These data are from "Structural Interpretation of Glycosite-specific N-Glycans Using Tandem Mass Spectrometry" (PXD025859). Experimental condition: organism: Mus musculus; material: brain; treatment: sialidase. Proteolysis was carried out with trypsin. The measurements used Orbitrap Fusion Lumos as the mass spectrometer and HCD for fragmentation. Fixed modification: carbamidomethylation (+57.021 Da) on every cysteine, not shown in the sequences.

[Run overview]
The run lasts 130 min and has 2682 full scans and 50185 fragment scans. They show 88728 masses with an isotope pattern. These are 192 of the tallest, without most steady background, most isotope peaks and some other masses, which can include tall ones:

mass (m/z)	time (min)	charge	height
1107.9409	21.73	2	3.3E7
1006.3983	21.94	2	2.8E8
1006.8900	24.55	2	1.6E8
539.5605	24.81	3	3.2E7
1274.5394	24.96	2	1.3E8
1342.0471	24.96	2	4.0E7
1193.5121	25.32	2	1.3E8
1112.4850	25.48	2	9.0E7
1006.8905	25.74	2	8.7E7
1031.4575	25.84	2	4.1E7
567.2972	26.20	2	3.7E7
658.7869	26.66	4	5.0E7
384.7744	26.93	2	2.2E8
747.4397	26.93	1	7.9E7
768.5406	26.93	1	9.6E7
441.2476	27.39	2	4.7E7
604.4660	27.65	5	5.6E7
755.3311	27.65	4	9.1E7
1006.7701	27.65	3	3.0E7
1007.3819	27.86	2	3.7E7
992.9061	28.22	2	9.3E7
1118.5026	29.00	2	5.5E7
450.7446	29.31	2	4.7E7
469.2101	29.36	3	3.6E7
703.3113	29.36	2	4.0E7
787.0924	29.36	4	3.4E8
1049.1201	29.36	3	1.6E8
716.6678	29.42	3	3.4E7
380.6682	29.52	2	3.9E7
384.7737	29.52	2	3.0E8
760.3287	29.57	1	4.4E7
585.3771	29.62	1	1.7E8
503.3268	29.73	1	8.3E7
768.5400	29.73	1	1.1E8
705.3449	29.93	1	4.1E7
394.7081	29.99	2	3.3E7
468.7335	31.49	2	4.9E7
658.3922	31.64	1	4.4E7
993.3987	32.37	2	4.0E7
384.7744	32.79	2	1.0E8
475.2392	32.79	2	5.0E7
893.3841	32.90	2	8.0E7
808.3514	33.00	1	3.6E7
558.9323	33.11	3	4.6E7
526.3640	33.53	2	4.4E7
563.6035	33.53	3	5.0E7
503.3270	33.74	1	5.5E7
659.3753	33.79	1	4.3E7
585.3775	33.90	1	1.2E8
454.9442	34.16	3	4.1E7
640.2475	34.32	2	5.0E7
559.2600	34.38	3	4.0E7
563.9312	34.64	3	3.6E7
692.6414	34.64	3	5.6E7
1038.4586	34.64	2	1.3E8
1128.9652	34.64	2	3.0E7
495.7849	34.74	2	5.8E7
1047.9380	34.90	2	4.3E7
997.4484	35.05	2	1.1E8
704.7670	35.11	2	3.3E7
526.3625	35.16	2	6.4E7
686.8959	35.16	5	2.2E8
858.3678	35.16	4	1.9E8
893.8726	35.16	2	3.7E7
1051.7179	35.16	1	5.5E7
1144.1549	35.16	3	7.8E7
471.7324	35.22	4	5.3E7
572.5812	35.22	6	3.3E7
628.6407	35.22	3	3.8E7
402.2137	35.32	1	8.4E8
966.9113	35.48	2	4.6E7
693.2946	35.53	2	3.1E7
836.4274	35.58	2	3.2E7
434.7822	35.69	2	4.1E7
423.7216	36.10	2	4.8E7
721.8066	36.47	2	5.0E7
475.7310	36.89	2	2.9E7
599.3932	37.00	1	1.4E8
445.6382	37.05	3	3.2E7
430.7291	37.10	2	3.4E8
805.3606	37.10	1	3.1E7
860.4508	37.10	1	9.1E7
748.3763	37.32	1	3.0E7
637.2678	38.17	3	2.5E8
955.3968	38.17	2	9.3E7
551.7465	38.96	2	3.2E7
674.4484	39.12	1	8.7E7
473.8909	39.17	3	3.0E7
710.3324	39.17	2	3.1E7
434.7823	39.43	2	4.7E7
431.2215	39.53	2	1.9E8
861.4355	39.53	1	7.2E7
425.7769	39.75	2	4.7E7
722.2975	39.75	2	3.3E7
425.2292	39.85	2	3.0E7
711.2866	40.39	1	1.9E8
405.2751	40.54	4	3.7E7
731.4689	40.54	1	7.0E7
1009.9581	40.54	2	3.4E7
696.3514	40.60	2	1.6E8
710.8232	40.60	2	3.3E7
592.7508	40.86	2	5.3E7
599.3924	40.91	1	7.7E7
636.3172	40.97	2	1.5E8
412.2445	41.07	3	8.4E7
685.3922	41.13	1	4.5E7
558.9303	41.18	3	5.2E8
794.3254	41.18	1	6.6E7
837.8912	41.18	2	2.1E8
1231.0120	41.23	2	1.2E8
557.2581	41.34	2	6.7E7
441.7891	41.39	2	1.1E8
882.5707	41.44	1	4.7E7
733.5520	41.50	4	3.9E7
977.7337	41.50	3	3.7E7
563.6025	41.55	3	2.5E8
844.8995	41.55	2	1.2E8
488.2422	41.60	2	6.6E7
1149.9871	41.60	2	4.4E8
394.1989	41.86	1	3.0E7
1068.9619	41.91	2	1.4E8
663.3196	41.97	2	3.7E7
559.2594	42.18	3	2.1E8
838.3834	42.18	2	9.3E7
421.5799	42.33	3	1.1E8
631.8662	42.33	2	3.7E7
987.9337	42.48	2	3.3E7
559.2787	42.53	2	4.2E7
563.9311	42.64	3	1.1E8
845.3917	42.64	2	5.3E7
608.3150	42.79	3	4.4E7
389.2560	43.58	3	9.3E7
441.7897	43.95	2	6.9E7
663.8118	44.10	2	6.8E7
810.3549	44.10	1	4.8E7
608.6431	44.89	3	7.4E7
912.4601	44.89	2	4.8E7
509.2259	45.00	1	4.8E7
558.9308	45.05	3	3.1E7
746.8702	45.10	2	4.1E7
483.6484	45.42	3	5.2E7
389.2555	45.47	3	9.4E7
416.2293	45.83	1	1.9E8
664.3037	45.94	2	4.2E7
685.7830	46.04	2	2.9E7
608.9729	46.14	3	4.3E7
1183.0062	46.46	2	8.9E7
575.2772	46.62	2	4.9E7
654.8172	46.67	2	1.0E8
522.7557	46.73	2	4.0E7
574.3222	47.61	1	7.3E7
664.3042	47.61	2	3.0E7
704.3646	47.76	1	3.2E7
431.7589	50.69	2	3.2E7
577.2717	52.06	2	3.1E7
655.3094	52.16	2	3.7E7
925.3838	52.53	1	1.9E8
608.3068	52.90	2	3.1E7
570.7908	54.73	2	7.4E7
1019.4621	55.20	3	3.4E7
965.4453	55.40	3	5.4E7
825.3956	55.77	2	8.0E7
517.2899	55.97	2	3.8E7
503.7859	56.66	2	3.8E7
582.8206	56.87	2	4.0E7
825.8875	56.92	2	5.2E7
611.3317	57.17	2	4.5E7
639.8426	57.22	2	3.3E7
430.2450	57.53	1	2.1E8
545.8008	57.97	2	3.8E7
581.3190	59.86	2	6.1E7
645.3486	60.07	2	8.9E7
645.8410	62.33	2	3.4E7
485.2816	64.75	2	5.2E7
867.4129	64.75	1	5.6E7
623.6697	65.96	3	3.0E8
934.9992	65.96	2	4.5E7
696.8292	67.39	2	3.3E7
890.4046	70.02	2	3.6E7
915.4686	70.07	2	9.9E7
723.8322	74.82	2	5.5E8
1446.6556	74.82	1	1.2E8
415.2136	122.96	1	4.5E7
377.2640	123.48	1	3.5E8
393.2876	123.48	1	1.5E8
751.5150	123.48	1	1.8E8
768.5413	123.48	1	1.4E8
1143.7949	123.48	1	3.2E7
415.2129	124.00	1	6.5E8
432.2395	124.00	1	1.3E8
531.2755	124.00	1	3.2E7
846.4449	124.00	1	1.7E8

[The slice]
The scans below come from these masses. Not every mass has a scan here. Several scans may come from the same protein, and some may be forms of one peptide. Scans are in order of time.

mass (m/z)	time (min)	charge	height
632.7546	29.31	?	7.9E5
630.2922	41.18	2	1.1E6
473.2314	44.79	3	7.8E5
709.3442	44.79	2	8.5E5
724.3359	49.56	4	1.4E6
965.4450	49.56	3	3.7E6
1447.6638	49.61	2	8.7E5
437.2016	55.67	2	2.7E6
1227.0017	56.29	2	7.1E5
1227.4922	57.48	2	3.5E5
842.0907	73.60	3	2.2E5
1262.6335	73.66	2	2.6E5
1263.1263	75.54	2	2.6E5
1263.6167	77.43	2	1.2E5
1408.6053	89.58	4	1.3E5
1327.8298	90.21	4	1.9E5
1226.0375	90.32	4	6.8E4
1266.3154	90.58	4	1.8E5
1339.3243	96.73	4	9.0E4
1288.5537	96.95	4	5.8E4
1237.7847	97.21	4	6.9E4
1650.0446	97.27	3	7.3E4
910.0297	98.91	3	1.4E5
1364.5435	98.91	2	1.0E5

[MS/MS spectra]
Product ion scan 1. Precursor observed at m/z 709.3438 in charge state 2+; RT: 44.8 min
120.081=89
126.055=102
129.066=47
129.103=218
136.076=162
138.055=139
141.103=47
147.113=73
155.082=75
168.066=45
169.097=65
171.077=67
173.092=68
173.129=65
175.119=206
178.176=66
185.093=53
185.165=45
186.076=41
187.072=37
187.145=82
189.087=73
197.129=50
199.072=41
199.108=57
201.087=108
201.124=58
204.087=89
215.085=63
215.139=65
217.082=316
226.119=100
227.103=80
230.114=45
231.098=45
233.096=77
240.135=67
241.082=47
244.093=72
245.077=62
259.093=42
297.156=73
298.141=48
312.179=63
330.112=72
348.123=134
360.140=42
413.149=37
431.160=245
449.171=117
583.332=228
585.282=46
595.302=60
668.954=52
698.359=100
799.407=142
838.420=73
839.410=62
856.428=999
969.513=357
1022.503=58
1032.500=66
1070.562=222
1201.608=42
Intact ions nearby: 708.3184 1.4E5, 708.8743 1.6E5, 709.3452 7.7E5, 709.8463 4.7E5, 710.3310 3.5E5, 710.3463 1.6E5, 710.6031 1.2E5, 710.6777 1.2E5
Annotated peaks: 175.119 y1; 187.145 TI-CO internal; 189.087 a2; 197.129 TI-H2O internal; 199.072 b2-H2O; 215.085 MT-H2O internal; 215.139 TI internal; 217.082 b2; 233.096 MT internal; 312.179 y2; 330.112 b3-H2O; 348.123 b3; 431.160 b4-H2O; 449.171 b4; 583.332 y5; 698.359 y6; 799.407 y7; 838.420 y8-H2O; 839.410 y8-NH3; 856.428 y8; 969.513 y9; 1070.562 y10; 1201.608 y11
Proposed peptides: {"TDMTIGTDSALHR": "high, 99%"}
Protein: ATP-dependent 6-phosphofructokinase, platelet type (Pfkp, Q9WUA3) (or a close relative)

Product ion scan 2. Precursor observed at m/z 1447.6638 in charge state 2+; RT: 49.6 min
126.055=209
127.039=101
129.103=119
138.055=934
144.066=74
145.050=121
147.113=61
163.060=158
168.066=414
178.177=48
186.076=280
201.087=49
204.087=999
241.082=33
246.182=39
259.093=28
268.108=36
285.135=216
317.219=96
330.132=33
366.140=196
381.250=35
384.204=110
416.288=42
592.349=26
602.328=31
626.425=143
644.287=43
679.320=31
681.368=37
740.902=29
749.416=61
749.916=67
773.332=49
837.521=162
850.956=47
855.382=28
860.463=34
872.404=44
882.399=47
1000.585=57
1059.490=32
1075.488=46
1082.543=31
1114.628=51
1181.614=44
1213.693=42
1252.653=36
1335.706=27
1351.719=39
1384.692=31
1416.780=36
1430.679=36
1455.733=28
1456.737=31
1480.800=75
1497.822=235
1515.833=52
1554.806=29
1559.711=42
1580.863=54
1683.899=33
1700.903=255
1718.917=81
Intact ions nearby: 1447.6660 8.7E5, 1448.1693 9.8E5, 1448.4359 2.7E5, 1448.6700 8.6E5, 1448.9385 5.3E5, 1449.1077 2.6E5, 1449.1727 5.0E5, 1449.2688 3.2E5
Annotated peaks: 129.103 y1-H2O; 138.055 ox HexNAc fragment; 144.066 ox HexNAc fragment; 147.113 y1; 168.066 ox HexNAc-2H2O; 186.076 ox HexNAc-H2O; 204.087 ox HexNAc; 246.182 y2; 285.135 b2; 317.219 y3; 366.140 ox HexHexNAc; 381.250 PLVA internal; 384.204 b3; 416.288 y4; 626.425 y6; 644.287 b5-NH3; 837.521 y8-H2O; 872.404 b7-H2O; 1000.585 y9-H2O; 1082.543 b9-H2O; 1114.628 y10-H2O; 1181.614 b10-H2O; 1213.693 y11-H2O; 1252.653 b11-H2O; 1351.719 b12-H2O; 1515.833 Y0; 1718.917 Y1
Proposed peptides: {"FHVN[Glycan:HexNAc2Hex6]YTQPLVAVK": "fairly high, 90%"}
Protein: Sodium/potassium-transporting ATPase subunit beta-2 (Atp1b2, P14231)

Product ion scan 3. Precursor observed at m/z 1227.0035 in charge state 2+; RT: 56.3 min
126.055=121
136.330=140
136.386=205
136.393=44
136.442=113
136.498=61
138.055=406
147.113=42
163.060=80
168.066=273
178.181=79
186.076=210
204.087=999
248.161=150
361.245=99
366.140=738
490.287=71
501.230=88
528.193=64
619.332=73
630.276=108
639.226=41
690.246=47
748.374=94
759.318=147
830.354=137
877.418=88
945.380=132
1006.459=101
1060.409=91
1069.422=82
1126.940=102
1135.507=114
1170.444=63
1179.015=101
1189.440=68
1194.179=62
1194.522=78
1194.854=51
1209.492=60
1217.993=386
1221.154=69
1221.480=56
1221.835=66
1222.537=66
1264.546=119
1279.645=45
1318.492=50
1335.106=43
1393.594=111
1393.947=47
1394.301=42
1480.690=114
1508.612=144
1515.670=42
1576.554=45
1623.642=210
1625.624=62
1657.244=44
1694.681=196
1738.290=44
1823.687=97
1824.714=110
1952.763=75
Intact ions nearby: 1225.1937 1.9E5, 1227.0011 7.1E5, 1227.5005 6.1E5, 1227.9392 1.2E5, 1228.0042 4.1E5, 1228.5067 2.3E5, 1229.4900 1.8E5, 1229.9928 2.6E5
Annotated peaks: 147.113 y1; 248.161 y2; 361.245 y3; 490.287 y4; 501.230 b5; 619.332 y5; 630.276 b6; 748.374 y6; 759.318 b7; 830.354 b8; 877.418 y7; 945.380 b9; 1006.459 y8; 1060.409 b10; 1069.422 y18 2+; 1126.940 y19 2+; 1135.507 y9; 1217.993 precursor-H2O 2+; 1264.546 y10; 1318.492 b12; 1393.594 y11; 1508.612 y12; 1623.642 y13; 1694.681 y14; 1952.763 y16
Proposed peptides: {"ISDGQEEADDEEEEEEEEITK": "high, 99%"}
Protein: Protein canopy homolog 4 (Cnpy4, Q8BQ47)

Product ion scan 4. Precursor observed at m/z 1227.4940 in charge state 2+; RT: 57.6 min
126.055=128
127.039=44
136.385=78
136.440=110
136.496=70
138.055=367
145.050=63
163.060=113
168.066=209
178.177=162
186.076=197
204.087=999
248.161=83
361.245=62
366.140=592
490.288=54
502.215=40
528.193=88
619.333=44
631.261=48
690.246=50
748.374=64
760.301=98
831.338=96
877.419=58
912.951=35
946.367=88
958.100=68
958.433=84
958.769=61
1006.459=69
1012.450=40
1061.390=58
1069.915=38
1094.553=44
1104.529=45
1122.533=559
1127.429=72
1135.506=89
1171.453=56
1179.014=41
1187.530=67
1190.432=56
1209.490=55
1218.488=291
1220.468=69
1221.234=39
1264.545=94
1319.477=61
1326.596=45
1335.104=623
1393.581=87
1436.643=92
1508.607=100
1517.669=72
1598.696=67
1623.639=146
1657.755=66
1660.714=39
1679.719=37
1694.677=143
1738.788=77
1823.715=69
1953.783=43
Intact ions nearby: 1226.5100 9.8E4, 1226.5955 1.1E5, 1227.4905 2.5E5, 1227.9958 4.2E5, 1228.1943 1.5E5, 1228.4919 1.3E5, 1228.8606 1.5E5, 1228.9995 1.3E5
Relative to scan 3, the neutral mass is about 0.98 Da heavier. The peaks in common include that scan's y7, y8, y9, y10, y11, y12, y13 and y14. Moved by the same mass: scan 3's b5 to 502.215, b6 to 631.261, b7 to 760.301, b8 to 831.338, b9 to 946.367.
Annotated peaks: 248.161 y2; 361.245 y3; 490.288 y4; 502.215 b5; 619.333 y5; 631.261 b6; 748.374 y6; 760.301 b7; 831.338 b8; 877.419 y7; 946.367 b9; 1006.459 y8; 1061.390 b10; 1069.915 y18 2+; 1127.429 y19 2+; 1135.506 y9; 1190.432 b11; 1218.488 precursor-H2O 2+; 1264.545 y10; 1319.477 b12; 1393.581 y11; 1508.607 y12; 1623.639 y13; 1694.677 y14; 1823.715 y15
Proposed peptides: {"ISDGQ[Deamidated]EEADDEEEEEEEEITK": "fairly high, 95%"}
Protein: Protein canopy homolog 4 (Cnpy4, Q8BQ47)

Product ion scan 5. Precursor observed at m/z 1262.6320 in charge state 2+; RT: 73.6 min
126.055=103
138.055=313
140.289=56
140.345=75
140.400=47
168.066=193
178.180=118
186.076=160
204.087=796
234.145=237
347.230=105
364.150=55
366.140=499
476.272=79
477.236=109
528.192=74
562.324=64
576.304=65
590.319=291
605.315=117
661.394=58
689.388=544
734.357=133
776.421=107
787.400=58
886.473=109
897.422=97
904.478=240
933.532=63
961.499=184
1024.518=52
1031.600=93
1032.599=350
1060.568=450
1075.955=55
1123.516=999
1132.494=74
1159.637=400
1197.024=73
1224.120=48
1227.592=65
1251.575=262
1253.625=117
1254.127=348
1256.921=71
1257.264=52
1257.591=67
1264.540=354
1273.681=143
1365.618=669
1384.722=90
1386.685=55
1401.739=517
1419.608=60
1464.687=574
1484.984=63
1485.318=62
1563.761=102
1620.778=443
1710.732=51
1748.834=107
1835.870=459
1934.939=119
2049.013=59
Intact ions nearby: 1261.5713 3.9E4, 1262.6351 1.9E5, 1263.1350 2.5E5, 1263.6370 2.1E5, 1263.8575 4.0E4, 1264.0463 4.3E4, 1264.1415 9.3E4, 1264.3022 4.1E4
Annotated peaks: 234.145 y2; 347.230 y3; 364.150 b3; 476.272 y4; 477.236 b4; 562.324 a5; 590.319 b5; 605.315 y5; 661.394 a6; 689.388 b6; 734.357 y6; 776.421 b7; 886.473 b8-H2O; 897.422 y7; 904.478 b8; 961.499 b9; 1024.518 y18 2+; 1060.568 b10; 1123.516 y9; 1159.637 b11; 1251.575 y10; 1253.625 precursor-H2O 2+; 1273.681 b12; 1365.618 y11; 1384.722 b13-NH3; 1401.739 b13; 1464.687 y12; 1563.761 y13; 1620.778 y14; 1748.834 y15; 1835.870 y16; 1934.939 y17
Proposed peptides: {"YAELLVSQGVVNQPEYEEEISK": "high, 99%"}
Protein: 2-oxoglutarate dehydrogenase complex component E1 (Ogdh, Q60597)

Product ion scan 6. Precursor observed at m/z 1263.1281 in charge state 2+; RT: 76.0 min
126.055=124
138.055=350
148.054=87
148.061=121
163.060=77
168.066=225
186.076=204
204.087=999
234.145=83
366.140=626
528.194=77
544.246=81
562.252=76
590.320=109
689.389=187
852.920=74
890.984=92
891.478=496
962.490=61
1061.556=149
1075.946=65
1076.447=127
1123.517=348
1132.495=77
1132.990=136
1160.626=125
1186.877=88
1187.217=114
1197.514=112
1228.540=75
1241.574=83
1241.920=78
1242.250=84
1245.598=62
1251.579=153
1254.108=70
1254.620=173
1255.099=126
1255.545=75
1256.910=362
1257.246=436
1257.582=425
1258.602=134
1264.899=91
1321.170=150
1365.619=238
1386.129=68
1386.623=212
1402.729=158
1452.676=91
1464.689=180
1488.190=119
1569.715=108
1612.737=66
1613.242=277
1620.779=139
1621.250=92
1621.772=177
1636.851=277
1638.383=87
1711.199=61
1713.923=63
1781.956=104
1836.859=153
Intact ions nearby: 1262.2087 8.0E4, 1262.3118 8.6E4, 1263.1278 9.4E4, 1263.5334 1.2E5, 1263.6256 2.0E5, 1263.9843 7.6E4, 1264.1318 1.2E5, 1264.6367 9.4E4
Compared with scan 5, the neutral mass is about 0.99 Da heavier. The peaks in common include that scan's b5, b6, y2, y9, y10, y11, y12 and y14. Moved by the same mass: scan 5's b9 to 962.490, b10 to 1061.556, b11 to 1160.626, b13 to 1402.729, y16 to 1836.859.
Annotated peaks: 234.145 y2; 590.320 b5; 689.389 b6; 962.490 b9; 1061.556 b10; 1123.517 y9; 1160.626 b11; 1251.579 y10; 1254.108 precursor-H2O 2+; 1254.620 precursor-NH3 2+; 1365.619 y11; 1402.729 b13; 1464.689 y12; 1620.779 y14; 1621.772 y14 isotope; 1836.859 y16
Proposed peptides: {"YAELLVSQ[Deamidated]GVVNQPEYEEEISK": "fairly high, 85%"}
Protein: 2-oxoglutarate dehydrogenase complex component E1 (Ogdh, Q60597)

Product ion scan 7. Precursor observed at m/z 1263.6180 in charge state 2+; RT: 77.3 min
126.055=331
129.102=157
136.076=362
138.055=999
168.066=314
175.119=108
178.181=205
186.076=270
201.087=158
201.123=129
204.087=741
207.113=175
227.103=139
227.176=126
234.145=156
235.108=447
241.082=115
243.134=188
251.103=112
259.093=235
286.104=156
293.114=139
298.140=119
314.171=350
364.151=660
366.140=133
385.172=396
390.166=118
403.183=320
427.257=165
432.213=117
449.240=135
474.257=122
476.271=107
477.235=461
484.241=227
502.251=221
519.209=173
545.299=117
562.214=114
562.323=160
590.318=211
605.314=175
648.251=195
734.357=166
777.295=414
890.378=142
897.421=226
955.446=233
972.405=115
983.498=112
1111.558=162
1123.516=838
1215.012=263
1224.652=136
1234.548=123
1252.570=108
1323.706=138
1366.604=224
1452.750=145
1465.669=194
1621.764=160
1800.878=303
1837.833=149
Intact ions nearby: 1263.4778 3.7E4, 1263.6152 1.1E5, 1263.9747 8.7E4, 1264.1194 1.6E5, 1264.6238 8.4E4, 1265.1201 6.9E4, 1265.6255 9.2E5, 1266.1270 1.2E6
Relative to scan 6, the neutral mass is about 0.98 Da heavier. Shared peaks include scan 6's b5, y2 and y9. Moved by the same mass: that scan's y10 to 1252.570, y11 to 1366.604, y12 to 1465.669, y14 to 1621.764, y16 to 1837.833.
Annotated peaks: 129.102 y1-H2O; 136.076 imm(Y); 207.113 a2; 234.145 y2; 235.108 b2; 314.171 AEL internal; 364.151 b3; 390.166 PEY internal; 427.257 AELL internal; 449.240 a4; 476.271 y4; 477.235 b4; 519.209 Q[Deamidated]PEY internal; 562.323 a5; 590.318 b5; 605.314 y5; 648.251 PEYEE internal; 734.357 y6; 777.295 PEYEEE internal; 897.421 y7; 1123.516 y9; 1234.548 y10-H2O; 1252.570 y10; 1366.604 y11; 1465.669 y12; 1621.764 y14; 1837.833 y16
Proposed peptides: {"YAELLVSQ[Deamidated]GVVNQ[Deamidated]PEYEEEISK": "medium, 80%", "YAELLVSQ[Deamidated]GVVN[Deamidated]QPEYEEEISK": "very low, 15%"}
The peaks do not settle the modification site.
Protein: 2-oxoglutarate dehydrogenase complex component E1 (Ogdh, Q60597)

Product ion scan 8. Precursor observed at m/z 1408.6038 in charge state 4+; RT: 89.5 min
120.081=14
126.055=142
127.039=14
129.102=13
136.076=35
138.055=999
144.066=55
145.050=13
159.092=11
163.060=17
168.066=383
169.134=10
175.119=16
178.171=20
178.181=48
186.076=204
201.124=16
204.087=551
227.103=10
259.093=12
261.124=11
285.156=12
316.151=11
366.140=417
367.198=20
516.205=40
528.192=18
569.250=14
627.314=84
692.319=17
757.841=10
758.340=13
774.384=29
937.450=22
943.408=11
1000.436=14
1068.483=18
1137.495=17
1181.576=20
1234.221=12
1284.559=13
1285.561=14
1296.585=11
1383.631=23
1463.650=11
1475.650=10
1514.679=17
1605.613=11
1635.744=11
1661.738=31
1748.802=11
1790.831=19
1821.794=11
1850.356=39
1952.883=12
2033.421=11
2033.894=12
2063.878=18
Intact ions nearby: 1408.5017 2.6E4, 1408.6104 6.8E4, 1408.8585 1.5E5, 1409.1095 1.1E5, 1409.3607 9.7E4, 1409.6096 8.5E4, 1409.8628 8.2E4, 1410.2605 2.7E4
Annotated peaks: 120.081 imm(F); 129.102 y1-H2O; 136.076 imm(Y); 138.055 ox HexNAc fragment; 144.066 ox HexNAc fragment; 168.066 ox HexNAc-2H2O; 186.076 ox HexNAc-H2O; 201.124 SI internal; 204.087 ox HexNAc; 261.124 PY internal; 285.156 NLG internal; 316.151 SID internal; 366.140 ox HexHexNAc; 367.198 y3; 516.205 b4; 528.192 ox Hex2HexNAc; 569.250 b10 2+; 627.314 y5; 692.319 b12 2+; 757.841 b13 2+; 758.340 b13 2+ isotope; 774.384 y6; 937.450 y7; 943.408 b8; 1000.436 b9; 1068.483 y8; 1137.495 b10; 1181.576 y9; 1284.559 b11; 1285.561 b11 isotope; 1296.585 y10; 1383.631 b12; 1463.650 Y5 3+; 1475.650 b26-NH3 2+; 1514.679 b13; 1661.738 b14; 1748.802 Y0 2+; 1850.356 Y1 2+
Proposed peptides: {"RDEDAENLGHFVMFPANGSIDLMYFPYYGK carrying about 2134 Da of N-glycan of unsettled composition, taking the precursor as the M+1 isotope peak": "fairly high, 90%"}
Protein: Sodium/potassium-transporting ATPase subunit beta-2 (Atp1b2, P14231)

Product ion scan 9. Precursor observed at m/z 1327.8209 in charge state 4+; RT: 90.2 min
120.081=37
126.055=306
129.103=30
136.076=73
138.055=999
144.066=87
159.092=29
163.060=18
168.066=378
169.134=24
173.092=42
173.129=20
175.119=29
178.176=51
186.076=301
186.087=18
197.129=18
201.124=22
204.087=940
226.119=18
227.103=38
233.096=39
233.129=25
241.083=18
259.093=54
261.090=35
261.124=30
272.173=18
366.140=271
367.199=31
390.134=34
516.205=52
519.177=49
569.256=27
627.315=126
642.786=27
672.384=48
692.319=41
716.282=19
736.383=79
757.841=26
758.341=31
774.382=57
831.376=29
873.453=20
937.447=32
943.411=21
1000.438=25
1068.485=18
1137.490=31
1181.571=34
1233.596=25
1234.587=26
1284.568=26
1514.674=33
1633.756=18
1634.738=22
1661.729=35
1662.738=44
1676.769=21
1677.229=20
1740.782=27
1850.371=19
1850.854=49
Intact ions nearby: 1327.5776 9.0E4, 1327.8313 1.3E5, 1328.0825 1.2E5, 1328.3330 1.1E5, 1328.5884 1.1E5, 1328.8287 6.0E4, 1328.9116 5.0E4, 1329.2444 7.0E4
Annotated peaks: -
Proposed peptides: not identified

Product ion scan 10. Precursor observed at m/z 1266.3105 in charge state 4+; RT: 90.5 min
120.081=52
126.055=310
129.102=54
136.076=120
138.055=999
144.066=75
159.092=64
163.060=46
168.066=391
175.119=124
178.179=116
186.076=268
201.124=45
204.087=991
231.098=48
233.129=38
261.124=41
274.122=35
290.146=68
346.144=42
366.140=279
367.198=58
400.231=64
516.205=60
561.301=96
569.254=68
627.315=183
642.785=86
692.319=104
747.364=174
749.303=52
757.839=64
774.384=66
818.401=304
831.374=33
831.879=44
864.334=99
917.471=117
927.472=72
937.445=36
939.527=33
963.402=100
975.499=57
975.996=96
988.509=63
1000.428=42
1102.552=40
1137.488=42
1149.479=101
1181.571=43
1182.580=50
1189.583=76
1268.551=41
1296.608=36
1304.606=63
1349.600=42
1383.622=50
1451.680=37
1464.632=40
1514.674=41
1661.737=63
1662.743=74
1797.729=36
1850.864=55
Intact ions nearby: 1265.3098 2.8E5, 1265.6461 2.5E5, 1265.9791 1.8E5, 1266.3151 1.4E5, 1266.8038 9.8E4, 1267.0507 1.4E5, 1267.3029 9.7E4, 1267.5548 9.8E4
Annotated peaks: -
Proposed peptides: no reliable match

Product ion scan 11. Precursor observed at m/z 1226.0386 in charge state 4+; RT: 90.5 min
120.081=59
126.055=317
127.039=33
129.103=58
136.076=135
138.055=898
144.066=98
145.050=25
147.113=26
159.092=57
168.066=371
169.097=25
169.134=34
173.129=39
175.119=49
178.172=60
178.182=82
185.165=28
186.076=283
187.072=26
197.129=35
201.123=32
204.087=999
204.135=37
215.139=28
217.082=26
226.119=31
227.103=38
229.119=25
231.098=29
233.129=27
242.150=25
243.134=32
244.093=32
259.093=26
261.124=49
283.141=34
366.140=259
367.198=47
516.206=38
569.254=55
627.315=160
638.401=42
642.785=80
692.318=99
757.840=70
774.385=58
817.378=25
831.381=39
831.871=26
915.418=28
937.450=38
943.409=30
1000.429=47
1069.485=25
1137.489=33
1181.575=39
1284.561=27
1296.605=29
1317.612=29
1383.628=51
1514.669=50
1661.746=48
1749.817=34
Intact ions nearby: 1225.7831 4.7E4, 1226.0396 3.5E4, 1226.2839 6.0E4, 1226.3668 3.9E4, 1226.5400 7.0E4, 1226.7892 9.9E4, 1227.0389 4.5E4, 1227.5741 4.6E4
Annotated peaks: -
Proposed peptides: no peptide assigned

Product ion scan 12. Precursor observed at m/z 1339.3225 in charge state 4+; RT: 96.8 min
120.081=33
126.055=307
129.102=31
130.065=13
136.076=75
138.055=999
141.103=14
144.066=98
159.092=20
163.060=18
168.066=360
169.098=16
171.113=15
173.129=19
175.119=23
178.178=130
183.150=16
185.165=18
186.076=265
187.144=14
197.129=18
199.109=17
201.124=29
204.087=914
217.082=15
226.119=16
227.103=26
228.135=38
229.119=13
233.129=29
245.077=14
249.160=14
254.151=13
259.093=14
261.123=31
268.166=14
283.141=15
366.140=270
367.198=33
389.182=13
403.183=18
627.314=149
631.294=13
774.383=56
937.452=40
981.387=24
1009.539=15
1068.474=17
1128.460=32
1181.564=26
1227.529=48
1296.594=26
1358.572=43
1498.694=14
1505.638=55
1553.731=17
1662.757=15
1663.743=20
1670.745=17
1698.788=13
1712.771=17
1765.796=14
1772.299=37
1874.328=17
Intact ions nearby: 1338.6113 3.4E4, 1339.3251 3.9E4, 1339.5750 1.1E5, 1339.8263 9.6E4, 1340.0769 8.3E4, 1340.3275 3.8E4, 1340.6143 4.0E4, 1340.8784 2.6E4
Annotated peaks: 120.081 imm(F); 129.102 y1-H2O; 136.076 imm(Y); 138.055 ox HexNAc fragment; 141.103 PA-CO internal; 144.066 ox HexNAc fragment; 168.066 ox HexNAc-2H2O; 169.098 PA internal; 171.113 LG internal; 173.129 SI-CO internal; 186.076 ox HexNAc-H2O; 201.124 SI internal; 204.087 ox HexNAc; 217.082 a2; 228.135 NL internal; 229.119 ID internal; 233.129 PY-CO internal; 245.077 b2; 261.123 PY internal; 283.141 PAN internal; 366.140 ox HexHexNAc; 367.198 y3; 627.314 y5; 774.383 y6; 937.452 y7; 981.387 b9; 1068.474 y8; 1128.460 b10; 1181.564 y9; 1227.529 b11; 1296.594 y10; 1358.572 b12; 1505.638 b13; 1553.731 y13; 1670.745 Y0 2+; 1772.299 Y1 2+
Proposed peptides: {"DEDAENLGHFVMFPAN[Glycan:HexNAc6Hex4Fuc1]GSIDLMYFPYYGK at M+1": "fairly high, 90%"}
Protein: Sodium/potassium-transporting ATPase subunit beta-2 (Atp1b2, P14231)

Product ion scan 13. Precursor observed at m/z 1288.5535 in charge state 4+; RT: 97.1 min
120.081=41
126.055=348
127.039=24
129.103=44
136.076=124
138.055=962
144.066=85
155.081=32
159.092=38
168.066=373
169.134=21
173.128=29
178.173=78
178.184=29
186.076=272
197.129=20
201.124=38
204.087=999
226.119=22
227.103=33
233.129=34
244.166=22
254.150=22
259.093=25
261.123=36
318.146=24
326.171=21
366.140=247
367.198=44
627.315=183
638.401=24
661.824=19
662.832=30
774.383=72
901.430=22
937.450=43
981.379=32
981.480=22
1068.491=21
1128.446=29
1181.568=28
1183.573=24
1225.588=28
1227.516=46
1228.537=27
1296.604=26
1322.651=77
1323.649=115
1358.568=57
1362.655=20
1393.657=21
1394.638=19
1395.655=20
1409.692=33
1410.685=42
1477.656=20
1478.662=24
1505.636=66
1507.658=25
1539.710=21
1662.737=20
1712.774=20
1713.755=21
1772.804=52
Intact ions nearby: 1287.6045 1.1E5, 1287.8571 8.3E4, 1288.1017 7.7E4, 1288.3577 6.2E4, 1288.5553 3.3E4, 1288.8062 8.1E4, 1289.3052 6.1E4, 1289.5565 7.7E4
Annotated peaks: -
Proposed peptides: unidentified

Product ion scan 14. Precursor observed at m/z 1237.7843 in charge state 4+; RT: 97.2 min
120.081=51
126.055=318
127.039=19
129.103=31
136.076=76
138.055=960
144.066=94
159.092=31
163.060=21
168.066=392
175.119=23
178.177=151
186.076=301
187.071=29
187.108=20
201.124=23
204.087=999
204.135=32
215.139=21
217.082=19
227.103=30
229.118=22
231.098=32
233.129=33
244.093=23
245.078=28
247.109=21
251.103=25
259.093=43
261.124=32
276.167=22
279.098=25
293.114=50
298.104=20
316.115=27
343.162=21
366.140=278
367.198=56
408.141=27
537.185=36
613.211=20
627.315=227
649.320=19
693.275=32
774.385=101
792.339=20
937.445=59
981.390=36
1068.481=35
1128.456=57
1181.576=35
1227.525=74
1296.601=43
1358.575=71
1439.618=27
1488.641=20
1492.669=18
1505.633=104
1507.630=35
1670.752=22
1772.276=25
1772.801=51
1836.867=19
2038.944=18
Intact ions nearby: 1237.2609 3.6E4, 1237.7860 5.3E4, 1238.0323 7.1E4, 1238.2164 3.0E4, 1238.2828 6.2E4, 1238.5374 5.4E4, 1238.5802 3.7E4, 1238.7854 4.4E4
Annotated peaks: 120.081 imm(F); 129.103 y1-H2O; 136.076 imm(Y); 138.055 ox HexNAc fragment; 144.066 ox HexNAc fragment; 168.066 ox HexNAc-2H2O; 186.076 ox HexNAc-H2O; 187.071 DA internal; 187.108 y2-NH3; 201.124 SI internal; 204.087 ox HexNAc; 204.135 y2; 217.082 a2; 229.118 ID internal; 233.129 PY-CO internal; 244.093 EN internal; 245.078 b2; 261.124 PY internal; 298.104 EDA-H2O internal; 316.115 EDA internal; 366.140 ox HexHexNAc; 367.198 y3; 627.315 y5; 774.385 y6; 937.445 y7; 981.390 b9; 1068.481 y8; 1128.456 b10; 1181.576 y9; 1227.525 b11; 1296.601 y10; 1358.575 b12; 1505.633 b13; 1670.752 Y0 2+; 1772.276 Y1 2+
Proposed peptides: {"DEDAENLGHFVMFPANGSIDLMYFPYYGK plus an N-glycan near 1607 Da; its composition is open, taking the precursor as the M+1 isotope peak": "fairly high, 90%"}
Protein: Sodium/potassium-transporting ATPase subunit beta-2 (Atp1b2, P14231)

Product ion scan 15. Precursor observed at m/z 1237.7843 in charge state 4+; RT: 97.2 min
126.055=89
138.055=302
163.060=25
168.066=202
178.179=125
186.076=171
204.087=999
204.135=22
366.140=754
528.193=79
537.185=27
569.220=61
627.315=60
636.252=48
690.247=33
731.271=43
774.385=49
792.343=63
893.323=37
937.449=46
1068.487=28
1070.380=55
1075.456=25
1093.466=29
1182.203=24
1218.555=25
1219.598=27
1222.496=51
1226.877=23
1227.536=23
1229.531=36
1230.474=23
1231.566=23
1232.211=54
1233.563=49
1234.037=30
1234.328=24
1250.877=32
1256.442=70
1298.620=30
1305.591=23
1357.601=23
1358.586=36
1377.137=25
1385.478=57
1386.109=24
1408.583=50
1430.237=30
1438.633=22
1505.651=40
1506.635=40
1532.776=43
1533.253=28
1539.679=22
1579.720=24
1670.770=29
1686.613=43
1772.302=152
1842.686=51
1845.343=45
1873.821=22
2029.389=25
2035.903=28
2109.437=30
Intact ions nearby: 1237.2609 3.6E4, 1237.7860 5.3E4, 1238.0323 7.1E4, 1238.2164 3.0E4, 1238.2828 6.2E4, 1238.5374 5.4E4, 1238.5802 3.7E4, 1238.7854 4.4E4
Annotated peaks: 138.055 ox HexNAc fragment; 168.066 ox HexNAc-2H2O; 186.076 ox HexNAc-H2O; 204.087 ox HexNAc; 204.135 y2; 366.140 ox HexHexNAc; 528.193 ox Hex2HexNAc; 627.315 y5; 774.385 y6; 937.449 y7; 1068.487 y8; 1227.536 b11; 1357.601 b24 2+; 1358.586 b12; 1505.651 b13; 1670.770 Y0 2+; 1772.302 Y1 2+; 1845.343 Y1+Fuc 2+; 1873.821 Y2 2+; 2035.903 Y4 2+
Proposed peptides: {"DEDAENLGHFVMFPAN[Glycan:HexNAc4Hex4Fuc1]GSIDLMYFPYYGK at M+1": "fairly high, 90%"}
Protein: Sodium/potassium-transporting ATPase subunit beta-2 (Atp1b2, P14231)

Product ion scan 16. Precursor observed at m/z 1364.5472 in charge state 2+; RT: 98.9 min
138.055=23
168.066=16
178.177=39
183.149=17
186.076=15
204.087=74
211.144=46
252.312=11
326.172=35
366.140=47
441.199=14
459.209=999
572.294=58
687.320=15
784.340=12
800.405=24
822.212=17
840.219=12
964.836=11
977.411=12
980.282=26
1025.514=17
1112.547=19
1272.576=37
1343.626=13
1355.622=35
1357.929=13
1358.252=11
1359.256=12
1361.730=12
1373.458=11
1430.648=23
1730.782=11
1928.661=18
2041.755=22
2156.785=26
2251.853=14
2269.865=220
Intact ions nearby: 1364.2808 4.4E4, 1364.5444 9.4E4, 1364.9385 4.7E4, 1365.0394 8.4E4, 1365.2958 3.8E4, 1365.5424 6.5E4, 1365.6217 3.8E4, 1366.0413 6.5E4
Annotated peaks: 183.149 IP-CO internal; 211.144 IP internal; 326.172 DIP internal; 441.199 y4-H2O; 459.209 y4; 572.294 y5; 687.320 y6; 800.405 y7; 964.836 b16 2+; 980.282 b8-H2O; 1355.622 y12; 1373.458 b11; 1730.782 y15; 1928.661 b16; 2041.755 b17; 2156.785 b18; 2251.853 b19-H2O; 2269.865 b19
Proposed peptides: {"M[Oxidation]DCCTENACSKPDDDILDIPLDD": "fairly high, 90%"}
Protein: Neurogranin (NRGN, Q92686, Homo sapiens)

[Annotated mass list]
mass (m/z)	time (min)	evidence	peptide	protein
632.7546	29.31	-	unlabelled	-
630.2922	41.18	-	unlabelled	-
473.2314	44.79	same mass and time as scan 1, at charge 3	TDMTIGTDSALHR	Pfkp (or a close relative)
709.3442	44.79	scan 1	TDMTIGTDSALHR	Pfkp (or a close relative)
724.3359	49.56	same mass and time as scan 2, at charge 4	FHVN[Glycan:HexNAc2Hex6]YTQPLVAVK	Atp1b2
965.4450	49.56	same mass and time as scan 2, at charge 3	FHVN[Glycan:HexNAc2Hex6]YTQPLVAVK	Atp1b2
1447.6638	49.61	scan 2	FHVN[Glycan:HexNAc2Hex6]YTQPLVAVK	Atp1b2
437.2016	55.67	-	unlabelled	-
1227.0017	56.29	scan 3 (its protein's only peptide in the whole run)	ISDGQEEADDEEEEEEEEITK	Cnpy4 (rests on one peptide)
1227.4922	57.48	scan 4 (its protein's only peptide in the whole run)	ISDGQ[Deamidated]EEADDEEEEEEEEITK	Cnpy4 (rests on one peptide)
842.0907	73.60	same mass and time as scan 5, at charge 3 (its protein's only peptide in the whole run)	YAELLVSQGVVNQPEYEEEISK	Ogdh (rests on one peptide)
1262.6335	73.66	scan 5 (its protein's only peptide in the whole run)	YAELLVSQGVVNQPEYEEEISK	Ogdh (rests on one peptide)
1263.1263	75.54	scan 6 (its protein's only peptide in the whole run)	YAELLVSQ[Deamidated]GVVNQPEYEEEISK	Ogdh (rests on one peptide)
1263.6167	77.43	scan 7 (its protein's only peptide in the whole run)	YAELLVSQ[Deamidated]GVVNQ[Deamidated]PEYEEEISK (site uncertain)	Ogdh (rests on one peptide)
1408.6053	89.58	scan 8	RDEDAENLGHFVMFPANGSIDLMYFPYYGK, glycosylated (about 2134 Da of glycan, composition uncertain), taking the precursor as the M+1 isotope peak	Atp1b2
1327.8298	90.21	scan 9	unlabelled	-
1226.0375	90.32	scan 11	unlabelled	-
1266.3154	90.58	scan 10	unlabelled	-
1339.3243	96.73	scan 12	DEDAENLGHFVMFPAN[Glycan:HexNAc6Hex4Fuc1]GSIDLMYFPYYGK at M+1	Atp1b2
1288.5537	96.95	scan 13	unlabelled	-
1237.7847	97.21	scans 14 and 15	DEDAENLGHFVMFPANGSIDLMYFPYYGK, glycosylated (about 1607 Da of glycan, composition uncertain), taking the precursor as the M+1 isotope peak	Atp1b2
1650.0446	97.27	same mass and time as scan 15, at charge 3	DEDAENLGHFVMFPAN[Glycan:HexNAc4Hex4Fuc1]GSIDLMYFPYYGK at M+1	Atp1b2
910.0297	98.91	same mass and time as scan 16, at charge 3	M[Oxidation]DCCTENACSKPDDDILDIPLDD	NRGN
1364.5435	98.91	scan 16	M[Oxidation]DCCTENACSKPDDDILDIPLDD	NRGN

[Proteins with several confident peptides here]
- Scans 2, 8, 12, 14 and 15: 3 peptides of Sodium/potassium-transporting ATPase subunit beta-2 (Atp1b2, P14231). These scans cover residues 204-233 and 235-247 of its 290 residues.